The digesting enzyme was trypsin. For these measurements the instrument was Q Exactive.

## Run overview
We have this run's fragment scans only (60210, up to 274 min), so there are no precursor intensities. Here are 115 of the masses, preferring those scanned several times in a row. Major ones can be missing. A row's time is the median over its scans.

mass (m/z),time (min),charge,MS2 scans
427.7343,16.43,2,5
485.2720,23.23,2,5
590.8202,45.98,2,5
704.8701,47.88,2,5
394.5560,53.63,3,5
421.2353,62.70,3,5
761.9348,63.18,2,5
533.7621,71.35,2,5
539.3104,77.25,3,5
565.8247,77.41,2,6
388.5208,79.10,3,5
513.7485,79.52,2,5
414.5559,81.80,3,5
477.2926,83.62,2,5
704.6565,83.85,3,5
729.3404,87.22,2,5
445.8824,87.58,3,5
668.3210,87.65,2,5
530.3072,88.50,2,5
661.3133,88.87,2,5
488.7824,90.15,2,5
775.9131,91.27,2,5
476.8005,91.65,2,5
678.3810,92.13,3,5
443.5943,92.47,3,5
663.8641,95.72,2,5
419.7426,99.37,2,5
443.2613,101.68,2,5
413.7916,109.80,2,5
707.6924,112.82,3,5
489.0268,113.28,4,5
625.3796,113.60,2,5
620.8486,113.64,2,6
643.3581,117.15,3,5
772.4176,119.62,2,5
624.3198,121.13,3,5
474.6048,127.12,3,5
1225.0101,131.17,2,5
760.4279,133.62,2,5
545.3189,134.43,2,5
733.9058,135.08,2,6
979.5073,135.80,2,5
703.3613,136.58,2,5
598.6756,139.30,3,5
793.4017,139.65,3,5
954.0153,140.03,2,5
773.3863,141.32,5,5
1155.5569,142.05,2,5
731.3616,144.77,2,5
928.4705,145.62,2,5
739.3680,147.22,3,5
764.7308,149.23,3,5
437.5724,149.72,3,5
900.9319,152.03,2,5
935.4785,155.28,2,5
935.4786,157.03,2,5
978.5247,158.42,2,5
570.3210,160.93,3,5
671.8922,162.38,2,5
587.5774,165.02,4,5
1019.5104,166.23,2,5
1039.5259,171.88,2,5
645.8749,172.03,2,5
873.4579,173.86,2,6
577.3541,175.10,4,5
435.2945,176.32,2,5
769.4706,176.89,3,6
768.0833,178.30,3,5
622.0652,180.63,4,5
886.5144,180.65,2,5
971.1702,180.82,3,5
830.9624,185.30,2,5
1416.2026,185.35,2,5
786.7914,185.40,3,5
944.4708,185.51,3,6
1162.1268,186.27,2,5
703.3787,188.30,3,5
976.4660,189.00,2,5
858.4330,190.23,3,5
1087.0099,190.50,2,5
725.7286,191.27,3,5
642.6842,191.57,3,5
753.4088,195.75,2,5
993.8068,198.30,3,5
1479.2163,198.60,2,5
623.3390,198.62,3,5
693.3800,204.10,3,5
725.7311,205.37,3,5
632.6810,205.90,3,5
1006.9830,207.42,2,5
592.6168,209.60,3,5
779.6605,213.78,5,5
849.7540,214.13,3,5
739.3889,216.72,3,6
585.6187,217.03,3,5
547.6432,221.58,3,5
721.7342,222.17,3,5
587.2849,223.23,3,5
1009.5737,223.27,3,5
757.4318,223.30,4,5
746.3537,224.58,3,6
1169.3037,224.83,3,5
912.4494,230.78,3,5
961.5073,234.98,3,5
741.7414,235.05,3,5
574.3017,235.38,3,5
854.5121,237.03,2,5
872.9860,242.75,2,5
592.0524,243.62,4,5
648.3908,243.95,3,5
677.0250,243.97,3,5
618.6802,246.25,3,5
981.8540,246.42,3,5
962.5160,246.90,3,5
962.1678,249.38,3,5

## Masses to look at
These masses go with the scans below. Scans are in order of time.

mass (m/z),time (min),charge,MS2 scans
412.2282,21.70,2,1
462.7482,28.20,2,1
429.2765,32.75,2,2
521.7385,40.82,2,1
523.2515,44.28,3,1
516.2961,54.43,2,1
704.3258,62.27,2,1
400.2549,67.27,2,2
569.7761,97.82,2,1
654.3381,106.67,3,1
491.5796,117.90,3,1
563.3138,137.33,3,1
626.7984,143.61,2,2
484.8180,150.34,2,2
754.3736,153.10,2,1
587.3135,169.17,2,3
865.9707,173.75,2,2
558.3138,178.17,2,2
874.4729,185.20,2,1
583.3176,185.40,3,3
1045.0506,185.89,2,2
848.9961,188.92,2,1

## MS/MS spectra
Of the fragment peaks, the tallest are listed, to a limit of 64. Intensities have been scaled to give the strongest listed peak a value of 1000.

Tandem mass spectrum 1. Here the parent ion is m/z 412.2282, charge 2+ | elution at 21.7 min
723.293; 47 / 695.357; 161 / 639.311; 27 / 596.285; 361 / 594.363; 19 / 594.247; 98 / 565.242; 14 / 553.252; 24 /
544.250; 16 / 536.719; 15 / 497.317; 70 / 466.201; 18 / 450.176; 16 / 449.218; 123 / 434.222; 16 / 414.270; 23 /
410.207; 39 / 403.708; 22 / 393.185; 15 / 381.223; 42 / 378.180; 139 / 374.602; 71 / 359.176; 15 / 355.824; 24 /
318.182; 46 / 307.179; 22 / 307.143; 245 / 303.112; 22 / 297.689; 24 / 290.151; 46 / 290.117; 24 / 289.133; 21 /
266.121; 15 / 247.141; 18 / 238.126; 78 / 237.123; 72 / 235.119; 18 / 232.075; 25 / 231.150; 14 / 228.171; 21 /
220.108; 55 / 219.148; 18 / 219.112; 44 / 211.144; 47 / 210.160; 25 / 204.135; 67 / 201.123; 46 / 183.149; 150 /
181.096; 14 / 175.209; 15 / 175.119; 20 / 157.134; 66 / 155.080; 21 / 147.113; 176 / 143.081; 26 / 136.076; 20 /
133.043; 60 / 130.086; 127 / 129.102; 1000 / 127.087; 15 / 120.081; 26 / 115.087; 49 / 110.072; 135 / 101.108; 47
Top hit: KVFAAC(+57.02)K (very high, 99%)
Explained peaks: a_1 = 101.108, imm F = 120.081, y_1-H2O = 129.102, y_1-NH3 = 130.086, imm C(cam) = 133.043, y_1 = 147.113, b_2-H2O = 210.160, b_2-NH3 = 211.144, b_2 = 228.171, y_2-H2O = 289.133, y_2-NH3 = 290.117, FAA internal = 290.151, AAC(+57.02) internal = 303.112, y_2 = 307.143, VFA internal = 318.182, y_3 = 378.180, y_4 = 449.218, y_5 = 596.285, y_6 = 695.357

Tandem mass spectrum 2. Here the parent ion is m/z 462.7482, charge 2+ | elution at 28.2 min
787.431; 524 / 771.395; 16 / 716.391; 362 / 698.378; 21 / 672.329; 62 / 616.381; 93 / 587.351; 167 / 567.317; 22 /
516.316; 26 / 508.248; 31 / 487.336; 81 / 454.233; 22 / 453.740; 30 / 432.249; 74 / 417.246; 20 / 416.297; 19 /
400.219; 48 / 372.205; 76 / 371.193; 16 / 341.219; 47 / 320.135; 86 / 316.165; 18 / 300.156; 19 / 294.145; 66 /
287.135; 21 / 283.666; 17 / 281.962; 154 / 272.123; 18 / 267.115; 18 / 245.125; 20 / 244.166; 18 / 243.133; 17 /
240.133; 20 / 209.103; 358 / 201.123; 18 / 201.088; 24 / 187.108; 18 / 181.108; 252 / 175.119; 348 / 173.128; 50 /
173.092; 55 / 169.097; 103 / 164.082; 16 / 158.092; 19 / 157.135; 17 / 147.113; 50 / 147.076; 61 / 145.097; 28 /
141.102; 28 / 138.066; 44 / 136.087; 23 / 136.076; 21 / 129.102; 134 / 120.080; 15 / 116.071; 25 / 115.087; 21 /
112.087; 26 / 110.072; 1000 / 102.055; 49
Top hit: HAEAVLER (very high, 99%)
Explained peaks: imm E = 102.055, imm H = 110.072, imm R-NH3 = 112.087, y_1-NH3 = 158.092, AE-CO internal = 173.092, y_1 = 175.119, a_2 = 181.108, AE internal = 201.088, b_2 = 209.103, LE internal = 243.133, AEA internal = 272.123, y_2-NH3 = 287.135, EAV internal = 300.156, b_3-H2O = 320.135, AEAV internal = 371.193, y_3-NH3 = 400.219, y_3 = 417.246, p-H2O²⁺ = 453.740, p-NH3²⁺ = 454.233, b_5 = 508.248, y_4 = 516.316, y_5 = 587.351, y_6-H2O = 698.378, y_6 = 716.391, y_7 = 787.431

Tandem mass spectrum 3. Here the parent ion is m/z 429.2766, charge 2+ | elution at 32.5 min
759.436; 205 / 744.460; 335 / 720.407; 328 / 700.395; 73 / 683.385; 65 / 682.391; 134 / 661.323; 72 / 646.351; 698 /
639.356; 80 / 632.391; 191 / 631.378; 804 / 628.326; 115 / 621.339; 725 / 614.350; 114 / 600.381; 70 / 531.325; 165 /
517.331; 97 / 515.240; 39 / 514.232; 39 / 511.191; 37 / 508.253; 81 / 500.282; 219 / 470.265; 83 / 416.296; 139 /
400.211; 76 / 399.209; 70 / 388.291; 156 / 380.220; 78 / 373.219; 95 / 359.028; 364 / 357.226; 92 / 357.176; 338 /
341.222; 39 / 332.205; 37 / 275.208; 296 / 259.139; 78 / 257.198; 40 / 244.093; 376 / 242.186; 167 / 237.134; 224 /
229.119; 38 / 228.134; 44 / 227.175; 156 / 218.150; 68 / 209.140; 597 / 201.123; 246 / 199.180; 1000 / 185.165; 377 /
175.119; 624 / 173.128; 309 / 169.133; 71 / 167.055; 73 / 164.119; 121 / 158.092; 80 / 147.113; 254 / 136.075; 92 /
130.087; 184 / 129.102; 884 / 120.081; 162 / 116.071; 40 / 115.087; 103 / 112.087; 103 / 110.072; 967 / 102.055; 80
Top hit: LINEIKK (high, 95%); alternatively ILNELKK (very low, 5%)
I/L variants: identical fragment masses.
Explained peaks for the first candidate: imm E = 102.055, y_1-H2O = 129.102, y_1-NH3 = 130.087, y_1 = 147.113, a_2 = 199.180, b_2 = 227.175, y_2-H2O = 257.198, y_2 = 275.208, b_3 = 341.222, INE internal = 357.176, y_3 = 388.291, b_4 = 470.265, y_4 = 517.331, y_5-NH3 = 614.350, y_5 = 631.378, y_6 = 744.460

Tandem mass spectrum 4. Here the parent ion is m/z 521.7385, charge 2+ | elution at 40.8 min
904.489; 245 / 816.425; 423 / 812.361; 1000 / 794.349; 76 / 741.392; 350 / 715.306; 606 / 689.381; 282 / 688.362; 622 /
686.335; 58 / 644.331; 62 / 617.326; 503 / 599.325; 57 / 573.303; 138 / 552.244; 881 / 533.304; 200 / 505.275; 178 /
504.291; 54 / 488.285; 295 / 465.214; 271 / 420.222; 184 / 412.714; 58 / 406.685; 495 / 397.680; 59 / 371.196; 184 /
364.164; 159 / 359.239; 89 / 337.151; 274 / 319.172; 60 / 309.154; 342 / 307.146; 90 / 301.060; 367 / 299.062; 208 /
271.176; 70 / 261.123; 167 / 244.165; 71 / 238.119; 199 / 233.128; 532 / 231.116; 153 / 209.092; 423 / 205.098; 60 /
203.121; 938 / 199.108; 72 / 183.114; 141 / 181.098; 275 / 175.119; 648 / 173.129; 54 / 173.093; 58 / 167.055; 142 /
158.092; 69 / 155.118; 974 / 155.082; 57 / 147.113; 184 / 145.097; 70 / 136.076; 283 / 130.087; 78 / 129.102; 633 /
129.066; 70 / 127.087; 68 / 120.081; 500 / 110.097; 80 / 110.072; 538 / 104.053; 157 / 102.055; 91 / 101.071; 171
Top hit: VMPYSTGC(+57.02)K (very high, 99%)
Explained peaks: imm M = 104.053, y_1-H2O = 129.102, y_1-NH3 = 130.087, imm Y = 136.076, y_1 = 147.113, a_2 = 203.121, b_2 = 231.116, y_2 = 307.146, y_3 = 364.164, y_7-H2O²⁺ = 397.680, y_7²⁺ = 406.685, y_4 = 465.214, y_5 = 552.244, y_6 = 715.306, y_7-H2O = 794.349, y_7 = 812.361

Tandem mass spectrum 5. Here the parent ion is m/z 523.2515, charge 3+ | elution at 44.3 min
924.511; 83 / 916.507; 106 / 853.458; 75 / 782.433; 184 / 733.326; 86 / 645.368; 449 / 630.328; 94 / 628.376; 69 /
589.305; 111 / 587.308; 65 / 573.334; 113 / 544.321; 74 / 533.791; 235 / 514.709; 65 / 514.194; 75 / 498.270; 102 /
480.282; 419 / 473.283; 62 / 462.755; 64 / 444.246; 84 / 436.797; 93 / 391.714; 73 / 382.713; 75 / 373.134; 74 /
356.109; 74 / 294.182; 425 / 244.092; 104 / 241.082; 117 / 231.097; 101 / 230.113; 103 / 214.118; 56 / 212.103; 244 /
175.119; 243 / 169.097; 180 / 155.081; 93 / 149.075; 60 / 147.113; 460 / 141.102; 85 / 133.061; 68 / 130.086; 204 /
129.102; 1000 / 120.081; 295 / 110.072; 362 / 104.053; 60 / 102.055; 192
Top hit: EEDQAAAAHTALQGR (very high, 99%)
Explained peaks: a_1 = 102.055, imm H = 110.072, y_1 = 175.119, AAA internal = 214.118, a_2 = 231.097, b_2-H2O = 241.082, b_3-H2O = 356.109, EDQ internal = 373.134, y_7-H2O²⁺ = 382.713, y_7²⁺ = 391.714, y_9²⁺ = 462.755, y_4 = 473.283, y_10²⁺ = 498.270, y_11²⁺ = 533.791, y_5 = 544.321, y_12-NH3²⁺ = 589.305, y_6 = 645.368, y_7 = 782.433, y_8 = 853.458, y_9 = 924.511

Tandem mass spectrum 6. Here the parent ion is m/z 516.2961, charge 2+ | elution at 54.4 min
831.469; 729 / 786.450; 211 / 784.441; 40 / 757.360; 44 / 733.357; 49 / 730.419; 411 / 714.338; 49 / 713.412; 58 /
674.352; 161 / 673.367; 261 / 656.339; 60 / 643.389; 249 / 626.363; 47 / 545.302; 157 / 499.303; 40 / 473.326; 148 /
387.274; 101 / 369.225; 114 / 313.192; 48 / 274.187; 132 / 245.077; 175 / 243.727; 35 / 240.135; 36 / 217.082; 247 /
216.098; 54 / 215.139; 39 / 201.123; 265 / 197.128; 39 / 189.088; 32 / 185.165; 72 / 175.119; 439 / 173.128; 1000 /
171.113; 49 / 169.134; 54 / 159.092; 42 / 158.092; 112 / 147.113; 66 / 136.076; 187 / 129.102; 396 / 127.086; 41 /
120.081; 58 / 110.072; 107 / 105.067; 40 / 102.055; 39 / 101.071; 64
Top hit: SLTSQQLVR (high, 90%)
Explained peaks: imm Q = 101.071, y_1-NH3 = 158.092, a_2 = 173.128, y_1 = 175.119, TS internal = 189.088, LT-H2O internal = 197.128, b_2 = 201.123, LT internal = 215.139, SQ internal = 216.098, y_2 = 274.187, y_3 = 387.274, y_5-NH3 = 626.363, y_5 = 643.389, y_6 = 730.419, y_7 = 831.469

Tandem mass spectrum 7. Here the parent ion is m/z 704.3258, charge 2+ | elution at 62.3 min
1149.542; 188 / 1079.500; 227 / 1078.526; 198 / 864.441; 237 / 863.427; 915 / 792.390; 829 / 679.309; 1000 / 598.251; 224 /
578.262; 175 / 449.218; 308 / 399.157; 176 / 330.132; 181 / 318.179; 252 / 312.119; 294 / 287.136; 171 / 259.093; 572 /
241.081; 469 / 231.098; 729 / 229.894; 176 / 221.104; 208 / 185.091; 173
Top hit: EEASQALTEMNGK (very high, 99%)
Explained peaks: a_2 = 231.098, b_2-H2O = 241.081, b_2 = 259.093, ASQ internal = 287.136, b_3-H2O = 312.119, y_3 = 318.179, b_3 = 330.132, b_4-H2O = 399.157, y_4 = 449.218, y_5 = 578.262, b_6-H2O = 598.251, y_6 = 679.309, y_7 = 792.390, y_8 = 863.427, y_10 = 1078.526, y_11 = 1149.542

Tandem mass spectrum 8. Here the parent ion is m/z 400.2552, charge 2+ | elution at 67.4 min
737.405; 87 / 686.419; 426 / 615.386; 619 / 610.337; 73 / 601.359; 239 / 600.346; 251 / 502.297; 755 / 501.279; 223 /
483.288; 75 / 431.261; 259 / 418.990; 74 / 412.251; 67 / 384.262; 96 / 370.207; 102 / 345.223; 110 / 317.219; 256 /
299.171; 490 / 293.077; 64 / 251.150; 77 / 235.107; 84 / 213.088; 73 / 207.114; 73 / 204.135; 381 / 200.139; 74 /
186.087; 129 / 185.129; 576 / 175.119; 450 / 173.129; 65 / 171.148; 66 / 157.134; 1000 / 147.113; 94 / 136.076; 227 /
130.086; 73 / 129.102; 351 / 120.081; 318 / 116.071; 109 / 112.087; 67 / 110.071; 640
Top hit: LAIANIGK (very high, 99%)
Explained peaks: y_1-H2O = 129.102, y_1-NH3 = 130.086, y_1 = 147.113, a_2 = 157.134, b_2 = 185.129, AN internal = 186.087, y_2 = 204.135, IAN internal = 299.171, y_3 = 317.219, AIAN internal = 370.207, y_4 = 431.261, b_5 = 483.288, y_5 = 502.297, y_6 = 615.386, y_7 = 686.419

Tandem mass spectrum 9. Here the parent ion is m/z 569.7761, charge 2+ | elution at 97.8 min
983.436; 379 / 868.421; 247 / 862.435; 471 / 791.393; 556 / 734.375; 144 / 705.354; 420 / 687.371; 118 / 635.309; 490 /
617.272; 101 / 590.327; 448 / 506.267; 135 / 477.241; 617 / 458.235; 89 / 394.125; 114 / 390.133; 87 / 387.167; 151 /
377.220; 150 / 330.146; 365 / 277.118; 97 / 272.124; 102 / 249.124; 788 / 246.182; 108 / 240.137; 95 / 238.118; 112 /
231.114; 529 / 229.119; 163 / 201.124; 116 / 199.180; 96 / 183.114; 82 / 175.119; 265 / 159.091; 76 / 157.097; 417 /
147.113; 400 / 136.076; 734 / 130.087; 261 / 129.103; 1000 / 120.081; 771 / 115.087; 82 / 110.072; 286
Top hit: EFAGVEEMVK (very high, 99%)
Explained peaks: imm F = 120.081, y_1-H2O = 129.103, y_1-NH3 = 130.087, y_1 = 147.113, GV internal = 157.097, VE-CO internal = 201.124, VE internal = 229.119, MV internal = 231.114, y_2 = 246.182, a_2 = 249.124, b_2 = 277.118, b_3-H2O = 330.146, y_3 = 377.220, b_4-H2O = 387.167, EEM internal = 390.133, y_4 = 506.267, y_5 = 635.309, y_6 = 734.375, y_7 = 791.393, y_8 = 862.435

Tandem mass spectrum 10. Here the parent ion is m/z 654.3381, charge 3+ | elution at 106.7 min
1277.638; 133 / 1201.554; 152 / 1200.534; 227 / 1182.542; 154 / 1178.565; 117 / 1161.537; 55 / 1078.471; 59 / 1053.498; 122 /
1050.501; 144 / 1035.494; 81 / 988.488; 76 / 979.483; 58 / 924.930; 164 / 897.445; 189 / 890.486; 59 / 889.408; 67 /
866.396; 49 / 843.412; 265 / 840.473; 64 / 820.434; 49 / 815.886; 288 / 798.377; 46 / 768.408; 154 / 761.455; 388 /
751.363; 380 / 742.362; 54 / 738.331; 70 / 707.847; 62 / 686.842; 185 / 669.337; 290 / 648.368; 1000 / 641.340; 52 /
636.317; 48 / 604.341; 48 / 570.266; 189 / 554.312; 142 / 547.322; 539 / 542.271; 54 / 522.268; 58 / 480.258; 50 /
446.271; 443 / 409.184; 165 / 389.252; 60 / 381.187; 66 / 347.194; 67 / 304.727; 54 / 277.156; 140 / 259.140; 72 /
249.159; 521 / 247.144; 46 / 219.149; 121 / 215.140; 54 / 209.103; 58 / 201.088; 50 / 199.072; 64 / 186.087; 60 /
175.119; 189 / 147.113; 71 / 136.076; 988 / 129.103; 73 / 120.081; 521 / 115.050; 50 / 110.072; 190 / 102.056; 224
Top hit: VFADHVVESSEITTGITR (very high, 99%)
Explained peaks: imm E = 102.056, imm H = 110.072, imm F = 120.081, y_1 = 175.119, IT internal = 215.140, a_2 = 219.149, b_2 = 247.144, y_2-NH3 = 259.140, y_3 = 389.252, y_4 = 446.271, y_9-H2O²⁺ = 480.258, a_5 = 542.271, y_5 = 547.322, b_5 = 570.266, a_6 = 641.340, y_6 = 648.368, b_6 = 669.337, b_13²⁺ = 707.847, y_7 = 761.455, b_7 = 768.408, b_16²⁺ = 843.412, y_8 = 890.486, b_8 = 897.445, b_10-H2O = 1053.498, b_11-H2O = 1182.542
Probably co-isolated: YLAEAHVQALQFDEAEK, 3+, precursor 654.66. Ions: y_1 = 147.113, b_2 = 277.156, y_3 = 347.194, y_6 = 738.331, y_10 = 1178.565, y_11 = 1277.638

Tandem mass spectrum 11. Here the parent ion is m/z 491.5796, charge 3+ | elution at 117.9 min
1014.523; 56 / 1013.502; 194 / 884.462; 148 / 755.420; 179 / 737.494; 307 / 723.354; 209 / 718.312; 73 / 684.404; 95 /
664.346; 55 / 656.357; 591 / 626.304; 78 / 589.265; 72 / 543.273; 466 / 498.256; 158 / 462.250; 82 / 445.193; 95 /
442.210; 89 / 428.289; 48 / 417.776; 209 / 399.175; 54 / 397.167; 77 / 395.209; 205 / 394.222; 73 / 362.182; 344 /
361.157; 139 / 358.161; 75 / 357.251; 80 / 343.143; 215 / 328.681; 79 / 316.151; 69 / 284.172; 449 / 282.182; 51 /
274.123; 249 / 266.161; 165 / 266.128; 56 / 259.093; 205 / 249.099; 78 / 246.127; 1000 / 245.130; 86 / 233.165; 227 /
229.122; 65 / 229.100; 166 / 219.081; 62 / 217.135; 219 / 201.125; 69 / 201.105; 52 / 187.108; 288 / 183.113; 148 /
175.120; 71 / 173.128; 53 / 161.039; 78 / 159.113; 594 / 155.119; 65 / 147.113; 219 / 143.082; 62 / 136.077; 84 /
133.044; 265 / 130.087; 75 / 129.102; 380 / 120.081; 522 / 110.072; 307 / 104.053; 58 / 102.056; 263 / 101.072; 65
Top hit: C(+57.02)LSVEEVLMQHK (very high, 99%)
Explained peaks: imm Q = 101.072, imm E = 102.056, imm M = 104.053, imm H = 110.072, y_1-H2O = 129.102, y_1-NH3 = 130.087, a_1 = 133.044, y_1 = 147.113, SV-CO internal = 159.113, LS-CO internal = 173.128, LS-H2O internal = 183.113, SV internal = 187.108, LS internal = 201.125, LM-CO internal = 217.135, LM internal = 245.130, a_2 = 246.127, EE internal = 259.093, QH internal = 266.128, y_2-H2O = 266.161, b_2 = 274.123, y_2 = 284.172, SVE internal = 316.151, y_5²⁺ = 328.681, b_3-H2O = 343.143, VEE internal = 358.161, b_3 = 361.157, y_3-H2O = 394.222, y_3-NH3 = 395.209, MQH internal = 397.167, b_4-H2O = 442.210, SVEE internal = 445.193, y_8-H2O²⁺ = 498.256, y_4 = 543.273, b_5 = 589.265, y_5 = 656.357, b_6 = 718.312, y_6 = 755.420, y_7 = 884.462, y_8 = 1013.502

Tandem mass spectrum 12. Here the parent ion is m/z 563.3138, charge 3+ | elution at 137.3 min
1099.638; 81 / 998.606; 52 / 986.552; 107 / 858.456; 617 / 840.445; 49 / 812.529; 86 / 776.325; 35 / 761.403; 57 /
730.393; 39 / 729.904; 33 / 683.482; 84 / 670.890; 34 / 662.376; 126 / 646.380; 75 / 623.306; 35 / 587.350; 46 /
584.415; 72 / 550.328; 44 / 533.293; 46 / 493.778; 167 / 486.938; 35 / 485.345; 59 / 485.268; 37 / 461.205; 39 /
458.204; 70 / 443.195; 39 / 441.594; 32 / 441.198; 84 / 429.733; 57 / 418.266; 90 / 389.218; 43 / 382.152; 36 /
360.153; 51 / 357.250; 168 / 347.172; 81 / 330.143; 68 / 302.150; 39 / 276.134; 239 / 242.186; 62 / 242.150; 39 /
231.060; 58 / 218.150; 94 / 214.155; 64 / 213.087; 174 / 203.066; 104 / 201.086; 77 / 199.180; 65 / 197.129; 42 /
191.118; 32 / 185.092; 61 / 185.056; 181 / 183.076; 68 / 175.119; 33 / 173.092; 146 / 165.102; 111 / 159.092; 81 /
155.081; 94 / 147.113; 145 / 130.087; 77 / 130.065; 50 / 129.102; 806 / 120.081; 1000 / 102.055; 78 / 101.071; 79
Top hit: EAFQIIKPDLDSLAK (very high, 99%)
Explained peaks: imm Q = 101.071, a_1 = 102.055, imm F = 120.081, y_1-H2O = 129.102, y_1-NH3 = 130.087, y_1 = 147.113, a_2 = 173.092, b_2-H2O = 183.076, DS-H2O internal = 185.056, PD-CO internal = 185.092, b_2 = 201.086, DS internal = 203.066, PD internal = 213.087, QI-CO internal = 214.155, y_2 = 218.150, QI internal = 242.150, IK internal = 242.186, FQ internal = 276.134, b_3-H2O = 330.143, AFQ internal = 347.172, FQI internal = 389.218, y_4 = 418.266, y_8²⁺ = 429.733, PDLD internal = 441.198, b_4-H2O = 458.204, y_9-NH3²⁺ = 485.268, y_9²⁺ = 493.778, y_5 = 533.293, y_10²⁺ = 550.328, y_6 = 646.380, y_12-NH3²⁺ = 662.376, y_12²⁺ = 670.890, y_7 = 761.403, y_8-H2O = 840.445, y_8 = 858.456, y_9 = 986.552, y_10 = 1099.638
Probably co-isolated: DDPDFTWEVVKPLK, 3+, precursor 563.62. Ions: b_2 = 231.060, y_3 = 357.250, y_4 = 485.345, y_5 = 584.415, y_6 = 683.482, y_7 = 812.529, y_8 = 998.606

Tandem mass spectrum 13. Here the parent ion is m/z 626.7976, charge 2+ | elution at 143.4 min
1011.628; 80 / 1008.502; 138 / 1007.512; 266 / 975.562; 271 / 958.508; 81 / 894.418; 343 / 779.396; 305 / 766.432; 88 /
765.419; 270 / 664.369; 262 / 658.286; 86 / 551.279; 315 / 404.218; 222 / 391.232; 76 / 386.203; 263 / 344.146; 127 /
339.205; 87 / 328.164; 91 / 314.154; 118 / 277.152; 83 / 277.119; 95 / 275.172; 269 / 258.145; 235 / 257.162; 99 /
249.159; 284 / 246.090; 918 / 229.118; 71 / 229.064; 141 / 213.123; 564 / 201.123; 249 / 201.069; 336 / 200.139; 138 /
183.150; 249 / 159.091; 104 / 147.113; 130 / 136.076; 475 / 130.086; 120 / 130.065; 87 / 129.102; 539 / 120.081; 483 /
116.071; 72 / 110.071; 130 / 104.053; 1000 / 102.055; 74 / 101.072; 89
Top hit: MNLDDLFEQK (very high, 99%)
Explained peaks: imm Q = 101.072, imm E = 102.055, imm M = 104.053, imm F = 120.081, y_1-H2O = 129.102, y_1-NH3 = 130.086, y_1 = 147.113, LD-CO internal = 201.123, b_2-NH3 = 229.064, LD internal = 229.118, b_2 = 246.090, y_2-H2O = 257.162, y_2-NH3 = 258.145, y_2 = 275.172, FE internal = 277.119, LDD internal = 344.146, y_3-H2O = 386.203, y_3 = 404.218, y_4 = 551.279, y_5 = 664.369, y_6 = 779.396, y_7 = 894.418, y_8 = 1007.512

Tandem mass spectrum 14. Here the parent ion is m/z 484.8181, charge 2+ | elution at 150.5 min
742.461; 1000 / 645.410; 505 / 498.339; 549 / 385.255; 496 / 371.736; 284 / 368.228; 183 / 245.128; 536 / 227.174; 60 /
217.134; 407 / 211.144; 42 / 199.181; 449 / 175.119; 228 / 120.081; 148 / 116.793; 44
Top hit: FPLLLPIR (high, 85%)
Explained peaks: imm F = 120.081, y_1 = 175.119, LL-CO internal = 199.181, PL internal = 211.144, a_2 = 217.134, LL internal = 227.174, b_2 = 245.128, y_3-NH3 = 368.228, y_3 = 385.255, y_4 = 498.339

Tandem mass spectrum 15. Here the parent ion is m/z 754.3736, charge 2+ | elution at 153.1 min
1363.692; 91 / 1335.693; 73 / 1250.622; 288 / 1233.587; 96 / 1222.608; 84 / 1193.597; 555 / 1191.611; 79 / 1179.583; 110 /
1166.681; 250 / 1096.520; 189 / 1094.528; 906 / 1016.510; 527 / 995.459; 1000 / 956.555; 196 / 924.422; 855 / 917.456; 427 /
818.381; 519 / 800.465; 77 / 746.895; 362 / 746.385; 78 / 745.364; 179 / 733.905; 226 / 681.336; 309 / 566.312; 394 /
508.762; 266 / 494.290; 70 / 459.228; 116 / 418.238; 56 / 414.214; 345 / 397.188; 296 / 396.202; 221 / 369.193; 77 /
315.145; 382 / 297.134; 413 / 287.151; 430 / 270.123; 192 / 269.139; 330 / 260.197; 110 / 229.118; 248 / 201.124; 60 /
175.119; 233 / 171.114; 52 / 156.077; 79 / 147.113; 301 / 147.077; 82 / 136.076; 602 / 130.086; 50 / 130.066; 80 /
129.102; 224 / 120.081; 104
Top hit: QWVVAGADDMFIR (very high, 99%)
Explained peaks: imm F = 120.081, VA internal = 171.114, y_1 = 175.119, a_2 = 287.151, b_2-H2O = 297.134, b_2 = 315.145, b_3-H2O = 396.202, b_3-NH3 = 397.188, b_3 = 414.214, y_4 = 566.312, y_5 = 681.336, p-H2O²⁺ = 745.364, y_8 = 924.422, y_9 = 995.459, y_10 = 1094.528, y_11 = 1193.597

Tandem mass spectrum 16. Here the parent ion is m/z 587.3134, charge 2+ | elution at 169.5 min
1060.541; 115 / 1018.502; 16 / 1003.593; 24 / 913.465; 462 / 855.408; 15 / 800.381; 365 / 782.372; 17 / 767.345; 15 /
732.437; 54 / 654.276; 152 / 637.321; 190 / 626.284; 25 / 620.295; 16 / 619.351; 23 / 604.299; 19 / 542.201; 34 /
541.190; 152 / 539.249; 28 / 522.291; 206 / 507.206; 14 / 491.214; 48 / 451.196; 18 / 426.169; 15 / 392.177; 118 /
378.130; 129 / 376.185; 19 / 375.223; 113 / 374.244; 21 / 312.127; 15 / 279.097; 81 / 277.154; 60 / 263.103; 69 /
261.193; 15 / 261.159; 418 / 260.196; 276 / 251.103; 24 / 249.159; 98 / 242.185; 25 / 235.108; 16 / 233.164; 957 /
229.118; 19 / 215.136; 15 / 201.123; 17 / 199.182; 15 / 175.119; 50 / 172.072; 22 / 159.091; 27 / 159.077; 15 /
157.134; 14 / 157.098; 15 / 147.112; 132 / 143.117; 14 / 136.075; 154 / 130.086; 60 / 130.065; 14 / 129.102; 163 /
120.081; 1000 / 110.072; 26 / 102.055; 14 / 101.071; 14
Top hit: LFLYDFDLK (very high, 99%)
Explained peaks: imm F = 120.081, y_1-H2O = 129.102, y_1-NH3 = 130.086, imm Y = 136.075, y_1 = 147.112, DL-CO internal = 201.123, DL internal = 229.118, a_2 = 233.164, DF-CO internal = 235.108, y_2-H2O = 242.185, LY-CO internal = 249.159, YD-CO internal = 251.103, y_2 = 260.196, b_2 = 261.159, DF internal = 263.103, LY internal = 277.154, YD internal = 279.097, b_3 = 374.244, y_3 = 375.223, FDL internal = 376.185, DFD internal = 378.130, y_6-NH3²⁺ = 392.177, YDF internal = 426.169, DFDL internal = 491.214, y_4 = 522.291, FLYD internal = 539.249, YDFD internal = 541.190, y_5-NH3 = 620.295, y_5 = 637.321, y_6-H2O = 782.372, y_6 = 800.381, y_7 = 913.465, y_8 = 1060.541

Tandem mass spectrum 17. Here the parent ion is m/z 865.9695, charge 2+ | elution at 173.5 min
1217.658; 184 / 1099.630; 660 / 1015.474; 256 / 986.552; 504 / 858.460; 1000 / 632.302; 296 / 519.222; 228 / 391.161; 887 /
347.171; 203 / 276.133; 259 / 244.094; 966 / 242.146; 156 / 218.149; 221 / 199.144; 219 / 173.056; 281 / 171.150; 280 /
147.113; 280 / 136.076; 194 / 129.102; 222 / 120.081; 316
Relative to scan 12, this peptide measures about 43.00 Da heavier. Recurring here: that scan's y_1, y_2, y_8, y_9 and y_10. Shifted by that mass: scan 12's b_2 to 244.094.
Top hit: (+43.01)-EAFQIIKPDLDSLAK (high, 90%)
Explained peaks: imm F = 120.081, y_1-H2O = 129.102, y_1 = 147.113, b_1 = 173.056, y_2 = 218.149, b_2 = 244.094, FQ internal = 276.133, AFQ internal = 347.171, b_3 = 391.161, b_4 = 519.222, b_5 = 632.302, y_8 = 858.460, y_9 = 986.552, y_10 = 1099.630

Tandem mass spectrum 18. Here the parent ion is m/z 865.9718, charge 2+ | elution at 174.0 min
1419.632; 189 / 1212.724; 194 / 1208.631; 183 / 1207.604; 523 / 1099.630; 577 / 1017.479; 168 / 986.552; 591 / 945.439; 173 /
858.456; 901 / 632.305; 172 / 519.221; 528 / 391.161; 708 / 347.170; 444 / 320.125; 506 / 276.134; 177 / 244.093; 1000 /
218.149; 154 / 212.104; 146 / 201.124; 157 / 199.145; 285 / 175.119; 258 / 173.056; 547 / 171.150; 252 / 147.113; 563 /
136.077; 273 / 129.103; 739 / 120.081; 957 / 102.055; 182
The same precursor as scan 17. Recurring here: that scan's b_3, b_4, b_5, y_1, y_2, y_8, y_9 and y_10.
Top hit: (+43.01)-EAFQIIKPDLDSLAK (high, 90%)
Explained peaks: imm E = 102.055, imm F = 120.081, y_1-H2O = 129.103, y_1 = 147.113, b_1 = 173.056, y_2-NH3 = 201.124, y_2 = 218.149, b_2 = 244.093, FQ internal = 276.134, AFQ internal = 347.170, b_3 = 391.161, b_4 = 519.221, b_5 = 632.305, y_8 = 858.456, y_9 = 986.552, y_10 = 1099.630, y_11 = 1212.724

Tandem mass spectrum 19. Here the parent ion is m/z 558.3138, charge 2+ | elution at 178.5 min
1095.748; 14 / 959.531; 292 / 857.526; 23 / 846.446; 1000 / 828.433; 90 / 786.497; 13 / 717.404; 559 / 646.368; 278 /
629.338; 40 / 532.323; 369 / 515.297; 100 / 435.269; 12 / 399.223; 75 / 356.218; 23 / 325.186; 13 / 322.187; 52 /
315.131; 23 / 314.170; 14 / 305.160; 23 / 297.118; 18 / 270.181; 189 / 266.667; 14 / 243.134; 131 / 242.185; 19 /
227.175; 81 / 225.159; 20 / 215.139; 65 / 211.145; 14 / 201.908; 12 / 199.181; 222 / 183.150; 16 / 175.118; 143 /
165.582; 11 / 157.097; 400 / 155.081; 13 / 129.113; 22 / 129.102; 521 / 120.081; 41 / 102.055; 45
Top hit: no confident match

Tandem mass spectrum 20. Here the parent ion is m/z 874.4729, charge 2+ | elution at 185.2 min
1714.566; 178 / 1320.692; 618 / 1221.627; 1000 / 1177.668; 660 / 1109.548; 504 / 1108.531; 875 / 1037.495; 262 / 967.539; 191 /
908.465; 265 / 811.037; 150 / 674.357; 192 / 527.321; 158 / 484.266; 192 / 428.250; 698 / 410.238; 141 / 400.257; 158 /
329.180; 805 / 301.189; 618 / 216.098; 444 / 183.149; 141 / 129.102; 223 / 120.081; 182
Top hit: TGGIVVLAESFGHSVFK (very high, 99%)
Explained peaks: imm F = 120.081, y_1-H2O = 129.102, b_3 = 216.098, a_4 = 301.189, b_4 = 329.180, a_5 = 400.257, b_5-H2O = 410.238, b_5 = 428.250, b_6 = 527.321, y_6 = 674.357, y_8 = 908.465, y_9 = 1037.495, y_10 = 1108.531, y_11 = 1221.627, y_12 = 1320.692

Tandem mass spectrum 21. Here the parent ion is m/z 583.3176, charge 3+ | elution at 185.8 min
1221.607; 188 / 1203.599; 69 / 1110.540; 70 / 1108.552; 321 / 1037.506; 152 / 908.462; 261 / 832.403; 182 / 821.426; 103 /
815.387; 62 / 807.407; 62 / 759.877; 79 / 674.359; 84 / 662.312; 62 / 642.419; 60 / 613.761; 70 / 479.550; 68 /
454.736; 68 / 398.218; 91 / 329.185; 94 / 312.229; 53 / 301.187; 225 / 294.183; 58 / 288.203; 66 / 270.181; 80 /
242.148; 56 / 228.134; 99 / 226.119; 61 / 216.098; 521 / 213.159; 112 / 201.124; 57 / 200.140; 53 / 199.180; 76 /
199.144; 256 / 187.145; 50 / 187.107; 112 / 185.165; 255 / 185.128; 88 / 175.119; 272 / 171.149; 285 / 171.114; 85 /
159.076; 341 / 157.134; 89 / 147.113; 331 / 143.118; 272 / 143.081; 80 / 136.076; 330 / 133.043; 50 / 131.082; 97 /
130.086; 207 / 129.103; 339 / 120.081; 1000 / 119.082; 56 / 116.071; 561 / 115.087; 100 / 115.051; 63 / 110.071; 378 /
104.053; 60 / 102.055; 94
Same neutral mass as scan 20, in a different charge state. Shared peaks include that scan's b_3, b_4, y_6, y_8, y_9, y_10 and y_11.
Top hit: TGGIVVLAESFGHSVFK (very high, 99%)
Explained peaks: imm E = 102.055, imm H = 110.071, GG internal = 115.051, imm F = 120.081, y_1-H2O = 129.103, y_1-NH3 = 130.086, a_2 = 131.082, GI-CO internal = 143.118, y_1 = 147.113, LA-CO internal = 157.134, b_2 = 159.076, GI internal = 171.114, VV-CO internal = 171.149, LA internal = 185.128, IV-CO internal = 185.165, SV internal = 187.107, VV internal = 199.144, IV internal = 213.159, b_3 = 216.098, GGI internal = 228.134, GIV internal = 270.181, y_2 = 294.183, a_4 = 301.187, IVV internal = 312.229, b_4 = 329.185, y_8²⁺ = 454.736, y_6 = 674.359, y_7 = 821.426, y_8 = 908.462, y_9 = 1037.506, y_10 = 1108.552, y_11-H2O = 1203.599, y_11 = 1221.607

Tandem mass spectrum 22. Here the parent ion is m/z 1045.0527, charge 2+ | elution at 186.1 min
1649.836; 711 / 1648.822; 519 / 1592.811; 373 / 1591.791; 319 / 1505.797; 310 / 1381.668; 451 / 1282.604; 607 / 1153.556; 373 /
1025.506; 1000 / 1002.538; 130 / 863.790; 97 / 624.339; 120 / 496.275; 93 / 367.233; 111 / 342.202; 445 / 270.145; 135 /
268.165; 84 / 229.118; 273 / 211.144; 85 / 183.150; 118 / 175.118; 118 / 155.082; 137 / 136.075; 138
Top hit: LDLVGPIVEQPEYNLFSR (very high, 99%)
Explained peaks: imm Y = 136.075, GP internal = 155.082, y_1 = 175.118, PI-CO internal = 183.150, PI internal = 211.144, b_2 = 229.118, GPI internal = 268.165, b_3 = 342.202, LVGP internal = 367.233, y_8 = 1025.506, y_9 = 1153.556, y_10 = 1282.604, y_11 = 1381.668, y_13 = 1591.791, y_14 = 1648.822, y_14 M+1 = 1649.836

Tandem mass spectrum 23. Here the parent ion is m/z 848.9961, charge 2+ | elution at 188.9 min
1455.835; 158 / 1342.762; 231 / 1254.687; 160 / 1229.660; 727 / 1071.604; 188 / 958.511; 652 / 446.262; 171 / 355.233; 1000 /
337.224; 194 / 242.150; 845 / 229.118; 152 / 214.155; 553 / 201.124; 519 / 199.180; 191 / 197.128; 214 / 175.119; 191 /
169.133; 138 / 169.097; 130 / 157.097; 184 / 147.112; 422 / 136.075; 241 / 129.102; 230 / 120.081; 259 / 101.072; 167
Top hit: QLLIGTIGDQVLALDK (high, 90%)
Explained peaks: a_1 = 101.072, y_1-H2O = 129.102, y_1 = 147.112, LD-CO internal = 201.124, a_2 = 214.155, LD internal = 229.118, b_2 = 242.150, b_3-H2O = 337.224, b_3 = 355.233, y_4 = 446.262, y_9 = 958.511, y_10 = 1071.604, y_12 = 1229.660, y_13 = 1342.762, y_14 = 1455.835

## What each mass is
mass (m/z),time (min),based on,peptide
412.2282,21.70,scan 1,KVFAAC(+57.02)K
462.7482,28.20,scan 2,HAEAVLER
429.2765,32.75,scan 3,LINEIKK
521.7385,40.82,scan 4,VMPYSTGC(+57.02)K
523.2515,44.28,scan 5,EEDQAAAAHTALQGR
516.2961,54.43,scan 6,SLTSQQLVR
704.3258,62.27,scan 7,EEASQALTEMNGK
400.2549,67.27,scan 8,LAIANIGK
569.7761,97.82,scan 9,EFAGVEEMVK
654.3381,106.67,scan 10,VFADHVVESSEITTGITR
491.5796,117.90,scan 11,C(+57.02)LSVEEVLMQHK
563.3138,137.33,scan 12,EAFQIIKPDLDSLAK
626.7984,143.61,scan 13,MNLDDLFEQK
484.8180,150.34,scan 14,FPLLLPIR
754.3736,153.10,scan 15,QWVVAGADDMFIR
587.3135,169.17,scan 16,LFLYDFDLK
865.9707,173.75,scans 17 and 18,(+43.01)-EAFQIIKPDLDSLAK
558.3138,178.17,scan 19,unassigned
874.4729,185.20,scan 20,TGGIVVLAESFGHSVFK
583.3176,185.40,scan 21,TGGIVVLAESFGHSVFK
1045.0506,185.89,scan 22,LDLVGPIVEQPEYNLFSR
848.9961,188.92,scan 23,QLLIGTIGDQVLALDK